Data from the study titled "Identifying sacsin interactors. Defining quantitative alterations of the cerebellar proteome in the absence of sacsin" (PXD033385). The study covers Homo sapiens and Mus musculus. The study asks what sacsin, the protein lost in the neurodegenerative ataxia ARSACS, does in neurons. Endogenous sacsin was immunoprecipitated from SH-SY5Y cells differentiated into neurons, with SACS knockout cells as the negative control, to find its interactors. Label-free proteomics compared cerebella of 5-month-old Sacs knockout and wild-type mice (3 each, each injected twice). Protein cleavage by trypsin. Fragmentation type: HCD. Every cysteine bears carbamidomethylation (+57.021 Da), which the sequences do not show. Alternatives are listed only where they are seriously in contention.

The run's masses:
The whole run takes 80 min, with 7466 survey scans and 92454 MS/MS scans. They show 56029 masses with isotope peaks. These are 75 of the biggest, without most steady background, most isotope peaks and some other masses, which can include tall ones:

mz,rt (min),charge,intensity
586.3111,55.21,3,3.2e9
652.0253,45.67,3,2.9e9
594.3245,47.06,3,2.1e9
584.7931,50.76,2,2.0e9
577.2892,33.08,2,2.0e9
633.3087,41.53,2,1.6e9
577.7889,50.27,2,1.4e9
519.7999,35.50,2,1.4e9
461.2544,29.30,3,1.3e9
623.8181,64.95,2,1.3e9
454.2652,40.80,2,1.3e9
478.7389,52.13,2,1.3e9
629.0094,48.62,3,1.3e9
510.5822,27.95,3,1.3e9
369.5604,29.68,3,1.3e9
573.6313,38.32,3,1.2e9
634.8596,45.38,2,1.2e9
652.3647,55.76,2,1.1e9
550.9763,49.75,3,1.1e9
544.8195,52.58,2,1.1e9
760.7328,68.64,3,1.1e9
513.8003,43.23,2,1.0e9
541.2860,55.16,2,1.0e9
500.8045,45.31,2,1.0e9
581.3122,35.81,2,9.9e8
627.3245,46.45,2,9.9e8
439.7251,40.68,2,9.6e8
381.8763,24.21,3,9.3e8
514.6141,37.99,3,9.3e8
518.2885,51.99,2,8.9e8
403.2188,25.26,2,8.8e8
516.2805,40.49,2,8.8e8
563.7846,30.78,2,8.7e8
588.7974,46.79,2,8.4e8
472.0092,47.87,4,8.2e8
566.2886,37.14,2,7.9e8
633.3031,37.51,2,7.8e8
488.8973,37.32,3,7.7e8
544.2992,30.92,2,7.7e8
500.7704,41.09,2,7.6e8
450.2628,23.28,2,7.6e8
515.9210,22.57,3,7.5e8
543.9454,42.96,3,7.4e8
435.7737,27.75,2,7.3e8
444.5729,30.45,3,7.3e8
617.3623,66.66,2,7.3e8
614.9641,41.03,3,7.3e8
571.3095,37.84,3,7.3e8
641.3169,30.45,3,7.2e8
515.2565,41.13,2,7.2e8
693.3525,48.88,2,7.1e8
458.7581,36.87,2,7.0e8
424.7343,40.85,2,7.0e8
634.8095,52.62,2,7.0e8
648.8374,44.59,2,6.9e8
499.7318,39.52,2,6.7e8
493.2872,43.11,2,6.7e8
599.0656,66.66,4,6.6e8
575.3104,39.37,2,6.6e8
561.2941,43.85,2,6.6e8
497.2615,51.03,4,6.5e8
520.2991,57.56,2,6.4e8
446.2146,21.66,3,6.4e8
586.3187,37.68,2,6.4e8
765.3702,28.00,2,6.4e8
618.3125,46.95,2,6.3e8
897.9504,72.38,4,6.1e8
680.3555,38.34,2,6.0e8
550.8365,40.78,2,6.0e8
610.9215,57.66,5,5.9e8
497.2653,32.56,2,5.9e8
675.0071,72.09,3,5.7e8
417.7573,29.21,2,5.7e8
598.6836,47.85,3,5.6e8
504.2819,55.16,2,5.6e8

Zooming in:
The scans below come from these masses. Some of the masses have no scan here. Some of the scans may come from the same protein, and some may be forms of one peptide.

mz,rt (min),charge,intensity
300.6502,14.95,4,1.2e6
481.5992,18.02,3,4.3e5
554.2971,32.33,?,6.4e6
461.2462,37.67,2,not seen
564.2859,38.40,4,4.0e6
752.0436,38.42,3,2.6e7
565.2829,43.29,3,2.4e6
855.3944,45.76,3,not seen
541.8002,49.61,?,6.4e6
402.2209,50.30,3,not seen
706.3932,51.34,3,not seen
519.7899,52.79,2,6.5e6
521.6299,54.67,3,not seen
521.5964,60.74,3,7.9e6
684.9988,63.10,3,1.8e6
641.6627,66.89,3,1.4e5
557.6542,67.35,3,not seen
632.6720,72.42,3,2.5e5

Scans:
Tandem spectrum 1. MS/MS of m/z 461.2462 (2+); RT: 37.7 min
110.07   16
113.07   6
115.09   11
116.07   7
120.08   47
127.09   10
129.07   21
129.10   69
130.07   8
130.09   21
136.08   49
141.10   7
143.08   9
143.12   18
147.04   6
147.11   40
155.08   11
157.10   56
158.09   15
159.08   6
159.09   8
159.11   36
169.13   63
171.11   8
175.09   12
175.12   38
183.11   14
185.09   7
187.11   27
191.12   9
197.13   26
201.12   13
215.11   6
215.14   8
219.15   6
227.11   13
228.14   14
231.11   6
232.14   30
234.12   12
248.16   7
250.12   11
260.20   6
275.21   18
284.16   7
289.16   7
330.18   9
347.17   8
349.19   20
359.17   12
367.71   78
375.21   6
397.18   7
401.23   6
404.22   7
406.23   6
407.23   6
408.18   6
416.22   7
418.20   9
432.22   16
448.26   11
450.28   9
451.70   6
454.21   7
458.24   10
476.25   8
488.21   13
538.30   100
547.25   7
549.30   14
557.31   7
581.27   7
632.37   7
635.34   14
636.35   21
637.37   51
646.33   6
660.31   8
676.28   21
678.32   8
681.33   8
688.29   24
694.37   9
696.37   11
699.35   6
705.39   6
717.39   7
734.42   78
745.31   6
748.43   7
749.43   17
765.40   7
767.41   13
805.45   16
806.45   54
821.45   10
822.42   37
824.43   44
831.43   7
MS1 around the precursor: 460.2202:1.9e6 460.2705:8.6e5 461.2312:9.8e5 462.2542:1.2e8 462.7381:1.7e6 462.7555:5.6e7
Sequence: no confident match

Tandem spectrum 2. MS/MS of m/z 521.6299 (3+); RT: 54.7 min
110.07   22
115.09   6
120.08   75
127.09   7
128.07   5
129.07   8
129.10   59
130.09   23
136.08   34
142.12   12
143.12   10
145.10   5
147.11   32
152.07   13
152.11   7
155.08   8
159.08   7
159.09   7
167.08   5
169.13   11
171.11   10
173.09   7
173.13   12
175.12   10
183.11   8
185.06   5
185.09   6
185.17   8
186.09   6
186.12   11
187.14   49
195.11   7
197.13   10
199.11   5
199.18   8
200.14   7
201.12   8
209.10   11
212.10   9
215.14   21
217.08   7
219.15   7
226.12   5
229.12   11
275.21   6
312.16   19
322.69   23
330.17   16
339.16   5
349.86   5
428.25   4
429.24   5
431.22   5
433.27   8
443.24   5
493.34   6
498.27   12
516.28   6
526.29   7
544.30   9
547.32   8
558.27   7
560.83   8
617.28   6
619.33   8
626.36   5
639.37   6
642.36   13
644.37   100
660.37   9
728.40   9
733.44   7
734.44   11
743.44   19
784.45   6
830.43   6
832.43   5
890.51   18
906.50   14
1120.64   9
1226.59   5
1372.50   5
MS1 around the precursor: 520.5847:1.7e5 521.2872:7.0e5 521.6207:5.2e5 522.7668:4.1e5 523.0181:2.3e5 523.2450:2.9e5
Sequence: unknown

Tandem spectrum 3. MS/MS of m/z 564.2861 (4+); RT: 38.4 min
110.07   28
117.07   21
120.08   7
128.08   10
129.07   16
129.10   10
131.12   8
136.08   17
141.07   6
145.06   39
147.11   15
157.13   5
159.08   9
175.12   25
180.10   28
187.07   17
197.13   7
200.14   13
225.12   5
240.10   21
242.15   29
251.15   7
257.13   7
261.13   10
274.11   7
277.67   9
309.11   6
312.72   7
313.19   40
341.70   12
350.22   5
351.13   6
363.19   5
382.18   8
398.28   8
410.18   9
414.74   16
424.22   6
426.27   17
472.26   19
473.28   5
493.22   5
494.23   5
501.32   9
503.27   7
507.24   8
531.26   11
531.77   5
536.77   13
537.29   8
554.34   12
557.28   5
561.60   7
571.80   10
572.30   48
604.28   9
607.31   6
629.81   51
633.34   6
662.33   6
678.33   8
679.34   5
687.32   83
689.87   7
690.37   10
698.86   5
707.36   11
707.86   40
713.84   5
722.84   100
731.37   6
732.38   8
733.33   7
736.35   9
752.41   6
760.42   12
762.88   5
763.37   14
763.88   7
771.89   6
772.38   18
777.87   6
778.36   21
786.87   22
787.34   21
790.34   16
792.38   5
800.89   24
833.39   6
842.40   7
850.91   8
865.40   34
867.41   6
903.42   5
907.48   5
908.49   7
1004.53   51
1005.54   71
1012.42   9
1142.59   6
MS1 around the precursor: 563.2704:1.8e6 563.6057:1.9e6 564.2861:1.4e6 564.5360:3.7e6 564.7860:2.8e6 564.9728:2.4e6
Sequence: IQALQQQADDAEDRAQGLQR
Probability: 99%
Peak annotations:
- 175.12: y1
- 473.28: y4
- 414.74: y7²⁺
- 472.26: y8²⁺
- 536.77: y9²⁺
- 572.30: y10²⁺
- 629.81: y11²⁺
- 687.32: y12²⁺
- 722.84: y13²⁺
- 786.87: y14²⁺
- 242.15: b2
- 313.19: b3
- 426.27: b4
- 777.87: y14-H2O²⁺
- 778.36: y14-NH3²⁺
- 225.12: b2-NH3
- 398.28: a4
- 257.13: internal AQG
Further peaks fit a co-eluting peptide: SGEGSQHPFGAMNIVR, 3+, precursor 562.94. Ions: b2 145.06, b3 274.11, y4 501.32, y8 907.48, y9 1004.53

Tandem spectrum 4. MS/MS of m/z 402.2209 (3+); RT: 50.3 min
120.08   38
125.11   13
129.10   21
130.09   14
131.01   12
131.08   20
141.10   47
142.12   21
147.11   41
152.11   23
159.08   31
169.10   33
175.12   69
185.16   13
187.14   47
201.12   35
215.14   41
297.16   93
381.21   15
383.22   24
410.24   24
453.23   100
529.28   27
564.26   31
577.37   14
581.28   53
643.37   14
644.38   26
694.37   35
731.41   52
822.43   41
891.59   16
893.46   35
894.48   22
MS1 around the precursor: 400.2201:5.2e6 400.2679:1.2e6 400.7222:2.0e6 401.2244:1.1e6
Sequence: LTPAQLQFMR
Probability: 99%
Peak annotations:
- 175.12: y1
- 453.23: y3
- 581.28: y4
- 694.37: y5
- 822.43: y6
- 893.46: y7
- 215.14: b2
- 383.22: b4
- 564.26: y4-NH3
- 187.14: a2
- 141.10: internal PA-CO
- 169.10: internal PA
- 297.16: internal PAQ
- 410.24: internal PAQL
- 120.08: imm. F

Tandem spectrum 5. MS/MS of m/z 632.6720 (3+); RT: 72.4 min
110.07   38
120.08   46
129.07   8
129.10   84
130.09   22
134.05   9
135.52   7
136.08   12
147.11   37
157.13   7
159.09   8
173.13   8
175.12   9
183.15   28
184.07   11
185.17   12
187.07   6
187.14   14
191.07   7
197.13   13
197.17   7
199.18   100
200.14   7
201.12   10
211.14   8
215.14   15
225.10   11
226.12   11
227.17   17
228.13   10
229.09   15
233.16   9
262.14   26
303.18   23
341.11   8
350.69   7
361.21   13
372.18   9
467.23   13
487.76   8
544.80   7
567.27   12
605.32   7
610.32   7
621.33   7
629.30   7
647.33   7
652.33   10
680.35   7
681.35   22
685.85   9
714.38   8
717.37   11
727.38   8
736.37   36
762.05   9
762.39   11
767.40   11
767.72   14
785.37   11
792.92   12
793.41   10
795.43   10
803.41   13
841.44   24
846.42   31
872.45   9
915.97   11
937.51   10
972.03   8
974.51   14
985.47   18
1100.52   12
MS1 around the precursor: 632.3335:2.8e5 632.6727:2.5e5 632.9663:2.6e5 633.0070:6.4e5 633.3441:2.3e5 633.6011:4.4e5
Sequence: LTPITIFMEYRLDQR
Probability: 99%
Peak annotations:
- 175.12: y1
- 303.18: y2
- 629.30: y9²⁺
- 685.85: y10²⁺
- 736.37: y11²⁺
- 792.92: y12²⁺
- 841.44: y13²⁺
- 215.14: b2
- 727.38: y11-H2O²⁺
- 197.13: b2-H2O
- 187.14: a2
- 120.08: imm. F
- 136.08: imm. Y

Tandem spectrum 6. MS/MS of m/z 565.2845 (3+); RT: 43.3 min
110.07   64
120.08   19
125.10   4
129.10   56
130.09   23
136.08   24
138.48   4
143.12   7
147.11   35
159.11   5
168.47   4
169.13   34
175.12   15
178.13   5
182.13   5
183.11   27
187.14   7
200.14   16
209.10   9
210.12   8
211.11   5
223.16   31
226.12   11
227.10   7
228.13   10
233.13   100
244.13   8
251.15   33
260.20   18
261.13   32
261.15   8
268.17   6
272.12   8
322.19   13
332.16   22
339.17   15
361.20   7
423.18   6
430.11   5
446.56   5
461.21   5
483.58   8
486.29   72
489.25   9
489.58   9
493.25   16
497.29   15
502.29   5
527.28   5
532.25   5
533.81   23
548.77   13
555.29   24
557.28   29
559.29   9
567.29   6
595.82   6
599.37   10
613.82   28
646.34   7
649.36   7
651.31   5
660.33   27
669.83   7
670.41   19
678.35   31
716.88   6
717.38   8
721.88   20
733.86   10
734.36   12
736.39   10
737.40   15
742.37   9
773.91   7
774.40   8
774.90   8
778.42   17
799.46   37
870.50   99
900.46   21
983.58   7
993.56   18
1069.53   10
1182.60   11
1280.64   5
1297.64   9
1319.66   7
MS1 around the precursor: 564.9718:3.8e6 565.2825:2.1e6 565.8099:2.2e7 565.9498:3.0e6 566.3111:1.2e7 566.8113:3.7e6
Sequence: [Gln->pyro-Glu]-QVQEIQSHMGRLER
Probability: 90%
Peak annotations:
- 175.12: y1
- 493.25: y8²⁺
- 557.28: y9²⁺
- 613.82: y10²⁺
- 678.35: y11²⁺
- 742.37: y12²⁺
- 211.11: b2
- 339.17: b3
- 548.77: y9-NH3²⁺
- 669.83: y11-NH3²⁺
- 733.86: y12-NH3²⁺
- 183.11: a2
- 559.29: prec-H2O³⁺
- 110.07: imm. H
Further peaks fit a co-eluting peptide: M[Oxidation]IAEAIPELK, 2+, precursor 565.81. Ions: y1 147.11, y2 260.20, b2 261.13, b3 332.16, y4 486.29, y5 599.37, y6 670.41, y7 799.46, y8 870.50, y9 983.58

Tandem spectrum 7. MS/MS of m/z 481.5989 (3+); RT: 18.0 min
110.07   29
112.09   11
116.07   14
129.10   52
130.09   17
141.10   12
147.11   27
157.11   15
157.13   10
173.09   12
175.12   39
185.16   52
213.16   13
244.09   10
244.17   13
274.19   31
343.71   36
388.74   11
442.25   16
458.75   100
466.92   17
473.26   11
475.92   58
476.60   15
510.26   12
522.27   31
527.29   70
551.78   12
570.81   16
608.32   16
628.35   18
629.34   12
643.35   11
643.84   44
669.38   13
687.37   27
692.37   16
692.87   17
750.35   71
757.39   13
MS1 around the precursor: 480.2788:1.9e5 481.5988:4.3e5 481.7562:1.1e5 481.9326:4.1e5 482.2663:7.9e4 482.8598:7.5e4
Sequence: RALADTENLRQR
Probability: 99%
Peak annotations:
- 175.12: y1
- 343.71: y5²⁺
- 458.75: y7²⁺
- 551.78: y9²⁺
- 608.32: y10²⁺
- 643.84: y11²⁺
- 527.29: b5
- 628.35: b6
- 757.39: b7
- 570.81: b10²⁺
- 157.11: y1-H2O
- 442.25: y3-NH3
- 669.38: y5-NH3
- 510.26: b5-NH3
- 475.92: prec-NH3³⁺
- 244.09: internal EN
- 112.09: imm. R-NH3

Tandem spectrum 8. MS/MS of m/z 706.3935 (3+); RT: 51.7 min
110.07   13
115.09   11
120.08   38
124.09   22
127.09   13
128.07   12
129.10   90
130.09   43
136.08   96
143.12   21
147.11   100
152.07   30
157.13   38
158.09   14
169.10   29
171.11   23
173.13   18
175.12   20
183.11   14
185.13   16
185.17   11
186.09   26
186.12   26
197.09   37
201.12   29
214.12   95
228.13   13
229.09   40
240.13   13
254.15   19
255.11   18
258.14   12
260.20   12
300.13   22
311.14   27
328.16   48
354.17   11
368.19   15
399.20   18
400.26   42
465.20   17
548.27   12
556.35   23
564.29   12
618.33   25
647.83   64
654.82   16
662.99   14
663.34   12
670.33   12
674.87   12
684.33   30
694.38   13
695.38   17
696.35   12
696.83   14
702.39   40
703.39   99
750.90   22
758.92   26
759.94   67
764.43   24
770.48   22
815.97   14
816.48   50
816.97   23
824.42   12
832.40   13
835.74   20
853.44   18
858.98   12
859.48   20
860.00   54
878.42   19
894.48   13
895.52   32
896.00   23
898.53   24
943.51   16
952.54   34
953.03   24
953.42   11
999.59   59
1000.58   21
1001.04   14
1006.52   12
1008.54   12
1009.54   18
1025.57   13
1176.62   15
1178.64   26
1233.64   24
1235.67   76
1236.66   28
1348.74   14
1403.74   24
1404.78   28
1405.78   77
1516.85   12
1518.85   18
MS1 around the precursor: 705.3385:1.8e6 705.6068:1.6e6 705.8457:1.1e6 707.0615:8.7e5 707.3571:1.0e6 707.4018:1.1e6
Sequence: no peptide assigned

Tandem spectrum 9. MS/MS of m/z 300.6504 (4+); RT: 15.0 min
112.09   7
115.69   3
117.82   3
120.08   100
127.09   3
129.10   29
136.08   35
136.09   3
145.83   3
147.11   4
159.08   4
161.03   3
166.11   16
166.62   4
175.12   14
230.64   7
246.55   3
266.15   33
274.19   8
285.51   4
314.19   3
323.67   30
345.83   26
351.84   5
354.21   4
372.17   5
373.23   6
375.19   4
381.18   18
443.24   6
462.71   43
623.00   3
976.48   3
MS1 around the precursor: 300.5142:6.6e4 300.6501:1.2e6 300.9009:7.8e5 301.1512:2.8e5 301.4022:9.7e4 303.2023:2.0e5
Sequence: FKYDDAERR
Probability: 99%
Peak annotations:
- 175.12: y1
- 166.11: y2²⁺
- 230.64: y3²⁺
- 266.15: y4²⁺
- 323.67: y5²⁺
- 381.18: y6²⁺
- 462.71: y7²⁺
- 314.19: y2-NH3
- 443.24: y3-NH3
- 372.17: y6-H2O²⁺
- 112.09: imm. R-NH3
- 120.08: imm. F
- 136.08: imm. Y

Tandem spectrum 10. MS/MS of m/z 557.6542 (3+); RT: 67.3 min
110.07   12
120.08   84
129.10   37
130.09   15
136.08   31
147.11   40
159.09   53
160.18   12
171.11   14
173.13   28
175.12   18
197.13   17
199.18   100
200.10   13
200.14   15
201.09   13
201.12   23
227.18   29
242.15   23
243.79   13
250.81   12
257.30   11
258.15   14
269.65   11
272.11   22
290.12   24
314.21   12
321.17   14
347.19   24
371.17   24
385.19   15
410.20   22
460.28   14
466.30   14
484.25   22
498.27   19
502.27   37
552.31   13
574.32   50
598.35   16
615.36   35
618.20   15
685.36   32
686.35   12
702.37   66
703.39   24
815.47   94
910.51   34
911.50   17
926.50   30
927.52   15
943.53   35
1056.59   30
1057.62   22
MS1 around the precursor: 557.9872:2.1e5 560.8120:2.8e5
Sequence: IIGMTVIQLQNIAEK
Probability: 99%
Peak annotations:
- 147.11: y1
- 347.19: y3
- 460.28: y4
- 574.32: y5
- 702.37: y6
- 815.47: y7
- 943.53: y8
- 1056.59: y9
- 227.18: b2
- 615.36: b6
- 129.10: y1-H2O
- 130.09: y1-NH3
- 685.36: y6-NH3
- 926.50: y8-NH3
- 498.27: b5-H2O
- 199.18: a2
- 171.11: internal IG
- 173.13: internal TV-CO
- 201.09: internal AE
- 201.12: internal TV
- 242.15: internal IQ
- 272.11: internal GMT-H2O
- 290.12: internal GMT
- 484.25: internal QLQN

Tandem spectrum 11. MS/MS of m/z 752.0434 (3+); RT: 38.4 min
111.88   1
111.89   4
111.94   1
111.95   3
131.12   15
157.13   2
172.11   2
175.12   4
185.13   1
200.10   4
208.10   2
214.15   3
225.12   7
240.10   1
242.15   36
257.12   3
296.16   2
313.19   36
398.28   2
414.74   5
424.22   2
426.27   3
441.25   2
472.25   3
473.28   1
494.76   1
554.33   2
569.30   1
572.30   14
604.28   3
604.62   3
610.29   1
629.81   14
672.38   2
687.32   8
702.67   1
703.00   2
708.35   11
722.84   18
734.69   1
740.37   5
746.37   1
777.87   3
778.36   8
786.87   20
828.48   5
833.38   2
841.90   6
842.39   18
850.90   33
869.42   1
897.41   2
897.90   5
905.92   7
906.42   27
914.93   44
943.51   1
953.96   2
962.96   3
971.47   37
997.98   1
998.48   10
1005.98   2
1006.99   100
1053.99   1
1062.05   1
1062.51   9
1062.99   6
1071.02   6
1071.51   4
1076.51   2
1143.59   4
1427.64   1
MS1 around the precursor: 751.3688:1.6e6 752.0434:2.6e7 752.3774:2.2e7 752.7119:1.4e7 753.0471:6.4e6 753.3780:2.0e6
The same neutral mass as scan 3, at another charge and at about the same time. Recurring here: scan 3's y4, y7²⁺, y8²⁺, y10²⁺, y11²⁺, y12²⁺, y13²⁺ and y14²⁺.
Sequence: IQALQQQADDAEDRAQGLQR
Probability: 99%
Peak annotations:
- 175.12: y1
- 473.28: y4
- 672.38: y6
- 828.48: y7
- 414.74: y7²⁺
- 943.51: y8
- 472.25: y8²⁺
- 1143.59: y10
- 572.30: y10²⁺
- 629.81: y11²⁺
- 687.32: y12²⁺
- 722.84: y13²⁺
- 786.87: y14²⁺
- 850.90: y15²⁺
- 914.93: y16²⁺
- 971.47: y17²⁺
- 1006.99: y18²⁺
- 1071.02: y19²⁺
- 242.15: b2
- 313.19: b3
- 426.27: b4
- 554.33: b5
- 1427.64: y13-NH3
- 777.87: y14-H2O²⁺
- 778.36: y14-NH3²⁺
- 841.90: y15-H2O²⁺
- 842.39: y15-NH3²⁺
- 905.92: y16-H2O²⁺
- 906.42: y16-NH3²⁺
- 962.96: y17-NH3²⁺
- 997.98: y18-H2O²⁺
- 998.48: y18-NH3²⁺
- 1062.51: y19-NH3²⁺
- 225.12: b2-NH3
- 296.16: b3-NH3
- 214.15: a2
- 398.28: a4
- 746.37: prec-NH3³⁺
- 157.13: internal AL-CO
- 172.11: internal QA-CO
- 185.13: internal AL
- 200.10: internal QA
- 257.12: internal QQ
- 441.25: internal QALQ

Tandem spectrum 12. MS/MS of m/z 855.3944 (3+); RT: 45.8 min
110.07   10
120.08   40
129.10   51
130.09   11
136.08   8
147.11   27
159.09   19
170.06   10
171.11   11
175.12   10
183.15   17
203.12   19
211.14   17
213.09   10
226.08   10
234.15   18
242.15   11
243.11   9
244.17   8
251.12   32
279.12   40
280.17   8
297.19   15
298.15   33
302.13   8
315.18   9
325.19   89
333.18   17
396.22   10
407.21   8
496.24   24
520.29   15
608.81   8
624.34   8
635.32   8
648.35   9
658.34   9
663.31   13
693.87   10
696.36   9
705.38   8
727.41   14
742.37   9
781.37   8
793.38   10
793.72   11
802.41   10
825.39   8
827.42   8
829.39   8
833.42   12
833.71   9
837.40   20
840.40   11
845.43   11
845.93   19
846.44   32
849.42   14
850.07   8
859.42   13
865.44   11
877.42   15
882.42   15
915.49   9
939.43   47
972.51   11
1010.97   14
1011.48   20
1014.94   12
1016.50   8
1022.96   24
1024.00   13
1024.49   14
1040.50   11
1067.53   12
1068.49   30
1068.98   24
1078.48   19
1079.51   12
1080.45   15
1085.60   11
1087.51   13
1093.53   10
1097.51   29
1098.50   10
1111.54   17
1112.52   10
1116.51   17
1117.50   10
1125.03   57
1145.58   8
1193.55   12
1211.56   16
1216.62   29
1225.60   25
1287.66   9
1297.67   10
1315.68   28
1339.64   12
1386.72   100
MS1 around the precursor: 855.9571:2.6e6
Sequence: KFMIQGGDFSNQNGTGGESIYGEK
Probability: 99%
Peak annotations:
- 147.11: y1
- 333.18: y3
- 496.24: y4
- 696.36: y6
- 825.39: y7
- 882.42: y8
- 939.43: y9
- 1040.50: y10
- 1097.51: y11
- 1211.56: y12
- 1022.96: y20²⁺
- 407.21: b3
- 520.29: b4
- 648.35: b5
- 705.38: b6
- 877.42: b8
- 1024.49: b9
- 1111.54: b10
- 1116.51: b21²⁺
- 129.10: y1-H2O
- 130.09: y1-NH3
- 1079.51: y11-H2O
- 1193.55: y12-H2O
- 859.42: b8-H2O
- 1093.53: b10-H2O
- 120.08: imm. F
- 136.08: imm. Y

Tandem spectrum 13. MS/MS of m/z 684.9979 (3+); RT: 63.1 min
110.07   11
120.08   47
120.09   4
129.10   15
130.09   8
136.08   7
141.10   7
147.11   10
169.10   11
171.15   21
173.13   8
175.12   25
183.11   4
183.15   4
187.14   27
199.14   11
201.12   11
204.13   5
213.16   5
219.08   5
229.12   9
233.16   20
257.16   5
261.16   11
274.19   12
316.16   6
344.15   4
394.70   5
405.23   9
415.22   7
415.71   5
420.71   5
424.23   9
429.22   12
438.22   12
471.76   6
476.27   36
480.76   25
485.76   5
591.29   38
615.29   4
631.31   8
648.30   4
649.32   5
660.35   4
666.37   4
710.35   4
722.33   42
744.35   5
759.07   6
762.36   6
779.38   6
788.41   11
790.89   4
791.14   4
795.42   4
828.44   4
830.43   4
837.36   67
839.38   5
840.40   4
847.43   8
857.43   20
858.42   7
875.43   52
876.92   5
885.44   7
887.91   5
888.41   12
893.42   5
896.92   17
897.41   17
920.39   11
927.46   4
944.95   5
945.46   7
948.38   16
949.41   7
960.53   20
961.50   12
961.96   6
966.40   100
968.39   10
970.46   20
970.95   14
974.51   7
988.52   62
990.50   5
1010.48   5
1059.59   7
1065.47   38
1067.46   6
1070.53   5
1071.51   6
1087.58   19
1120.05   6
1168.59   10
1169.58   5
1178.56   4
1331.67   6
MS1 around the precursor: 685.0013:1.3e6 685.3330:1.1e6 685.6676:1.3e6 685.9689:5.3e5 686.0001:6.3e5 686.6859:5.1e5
Sequence: IFQRDQSLVEDMDAMVR
Probability: 99%
Peak annotations:
- 175.12: y1
- 274.19: y2
- 405.23: y3
- 476.27: y4
- 591.29: y5
- 722.33: y6
- 837.36: y7
- 966.40: y8
- 1065.47: y9
- 1178.56: y10
- 896.92: y15²⁺
- 970.46: y16²⁺
- 261.16: b2
- 660.35: b5
- 788.41: b6
- 394.70: b6²⁺
- 875.43: b7
- 438.22: b7²⁺
- 988.52: b8
- 1087.58: b9
- 1331.67: b11
- 257.16: y2-NH3
- 948.38: y8-H2O
- 887.91: y15-H2O²⁺
- 888.41: y15-NH3²⁺
- 857.43: b7-H2O
- 858.42: b7-NH3
- 429.22: b7-H2O²⁺
- 485.76: b8-H2O²⁺
- 233.16: a2
- 960.53: a8
- 1059.59: a9
- 173.13: internal SL-CO
- 183.11: internal SL-H2O
- 201.12: internal SL
- 213.16: internal LV
- 229.12: internal VE
- 344.15: internal VED
- 120.08: imm. F

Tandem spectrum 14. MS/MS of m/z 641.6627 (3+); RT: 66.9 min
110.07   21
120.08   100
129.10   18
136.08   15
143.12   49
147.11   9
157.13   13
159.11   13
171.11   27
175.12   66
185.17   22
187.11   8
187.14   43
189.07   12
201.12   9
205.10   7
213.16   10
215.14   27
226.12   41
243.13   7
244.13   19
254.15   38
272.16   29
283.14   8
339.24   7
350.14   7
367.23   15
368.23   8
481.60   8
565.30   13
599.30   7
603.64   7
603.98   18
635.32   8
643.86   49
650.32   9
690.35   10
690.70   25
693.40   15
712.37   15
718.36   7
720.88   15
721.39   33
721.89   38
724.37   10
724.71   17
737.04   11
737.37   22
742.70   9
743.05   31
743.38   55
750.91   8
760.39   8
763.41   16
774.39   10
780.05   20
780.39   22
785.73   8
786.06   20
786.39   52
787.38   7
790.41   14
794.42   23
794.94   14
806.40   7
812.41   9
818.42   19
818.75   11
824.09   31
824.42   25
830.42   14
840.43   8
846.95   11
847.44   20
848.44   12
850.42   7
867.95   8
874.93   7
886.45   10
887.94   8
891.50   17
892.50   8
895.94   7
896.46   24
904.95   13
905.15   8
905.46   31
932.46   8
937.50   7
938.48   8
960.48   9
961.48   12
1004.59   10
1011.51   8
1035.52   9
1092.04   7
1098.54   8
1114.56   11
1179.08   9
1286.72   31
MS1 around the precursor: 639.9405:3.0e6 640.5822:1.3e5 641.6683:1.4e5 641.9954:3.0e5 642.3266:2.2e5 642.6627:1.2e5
Sequence: MGFSDVPNAIKIEFAQR
Probability: 99%
Peak annotations:
- 175.12: y1
- 650.32: y5
- 763.41: y6
- 891.50: y7
- 1004.59: y8
- 1286.72: y11
- 643.86: y11²⁺
- 693.40: y12²⁺
- 750.91: y13²⁺
- 794.42: y14²⁺
- 867.95: y15²⁺
- 896.46: y16²⁺
- 189.07: b2
- 874.93: b16²⁺
- 283.14: internal PNA
- 350.14: internal FSD
- 120.08: imm. F

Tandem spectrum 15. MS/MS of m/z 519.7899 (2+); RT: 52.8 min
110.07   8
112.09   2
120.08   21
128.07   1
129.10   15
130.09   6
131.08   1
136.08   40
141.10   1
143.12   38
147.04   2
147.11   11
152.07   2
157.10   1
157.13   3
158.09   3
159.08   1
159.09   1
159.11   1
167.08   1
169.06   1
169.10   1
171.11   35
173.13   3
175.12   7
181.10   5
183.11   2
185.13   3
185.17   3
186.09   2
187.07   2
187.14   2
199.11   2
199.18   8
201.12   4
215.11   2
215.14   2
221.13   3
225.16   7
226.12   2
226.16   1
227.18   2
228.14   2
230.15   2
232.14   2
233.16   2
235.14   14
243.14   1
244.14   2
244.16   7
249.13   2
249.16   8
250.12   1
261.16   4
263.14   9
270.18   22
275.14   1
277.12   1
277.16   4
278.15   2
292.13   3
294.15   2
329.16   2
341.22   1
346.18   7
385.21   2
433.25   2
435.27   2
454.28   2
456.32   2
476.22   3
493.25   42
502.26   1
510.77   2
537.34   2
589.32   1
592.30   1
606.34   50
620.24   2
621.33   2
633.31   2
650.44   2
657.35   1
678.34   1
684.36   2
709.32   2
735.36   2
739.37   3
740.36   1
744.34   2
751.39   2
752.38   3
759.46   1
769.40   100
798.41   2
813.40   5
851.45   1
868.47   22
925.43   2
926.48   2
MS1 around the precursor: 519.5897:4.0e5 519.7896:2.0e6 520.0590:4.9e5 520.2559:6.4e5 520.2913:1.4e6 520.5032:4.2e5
Sequence: GIVYIFNGR
Probability: 50%
Not ruled out: GLVYIFNGR 50%
Peak annotations for the leading candidate:
- 175.12: y1
- 232.14: y2
- 346.18: y3
- 493.25: y4
- 606.34: y5
- 769.40: y6
- 385.21: y6²⁺
- 868.47: y7
- 171.11: b2
- 270.18: b3
- 433.25: b4
- 158.09: y1-NH3
- 215.11: y2-NH3
- 329.16: y3-NH3
- 476.22: y4-NH3
- 589.32: y5-NH3
- 752.38: y6-NH3
- 143.12: a2
- 233.16: internal IF-CO
- 235.14: internal VY-CO
- 249.16: internal YI-CO
- 261.16: internal IF
- 263.14: internal VY
- 277.16: internal YI
- 112.09: imm. R-NH3
- 120.08: imm. F
- 136.08: imm. Y

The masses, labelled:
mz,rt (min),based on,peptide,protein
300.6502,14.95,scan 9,FKYDDAERR,Eef1d
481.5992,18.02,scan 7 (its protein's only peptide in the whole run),RALADTENLRQR,Grpel1 (rests on one peptide)
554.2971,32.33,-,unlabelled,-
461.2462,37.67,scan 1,unlabelled,-
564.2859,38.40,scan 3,IQALQQQADDAEDRAQGLQR,Tpm4
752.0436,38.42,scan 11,IQALQQQADDAEDRAQGLQR,Tpm4
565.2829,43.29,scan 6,[Gln->pyro-Glu]-QVQEIQSHMGRLER,Gosr2
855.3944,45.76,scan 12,KFMIQGGDFSNQNGTGGESIYGEK,Ppid
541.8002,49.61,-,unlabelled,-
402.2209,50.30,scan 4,LTPAQLQFMR,Coa3
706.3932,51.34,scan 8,unlabelled,-
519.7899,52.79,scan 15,GIVYIFNGR (I or L uncertain),Itgav
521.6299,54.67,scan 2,unlabelled,-
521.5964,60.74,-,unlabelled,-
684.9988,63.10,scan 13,IFQRDQSLVEDMDAMVR,Plbd2
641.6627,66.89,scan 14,MGFSDVPNAIKIEFAQR,Unc13c
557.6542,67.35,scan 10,IIGMTVIQLQNIAEK,Unc13c
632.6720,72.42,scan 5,LTPITIFMEYRLDQR,Itgav

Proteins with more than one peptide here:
- Scans 5 and 15: 2 peptides of Integrin alpha-V (Itgav, P43406). These scans cover residues 401-409 and 582-596 of its 1044 residues.
- Scans 10 and 14: 2 peptides of Protein unc-13 homolog C (Unc13c, Q8K0T7). These scans cover residues 343-359 and 2144-2158 of its 2210 residues.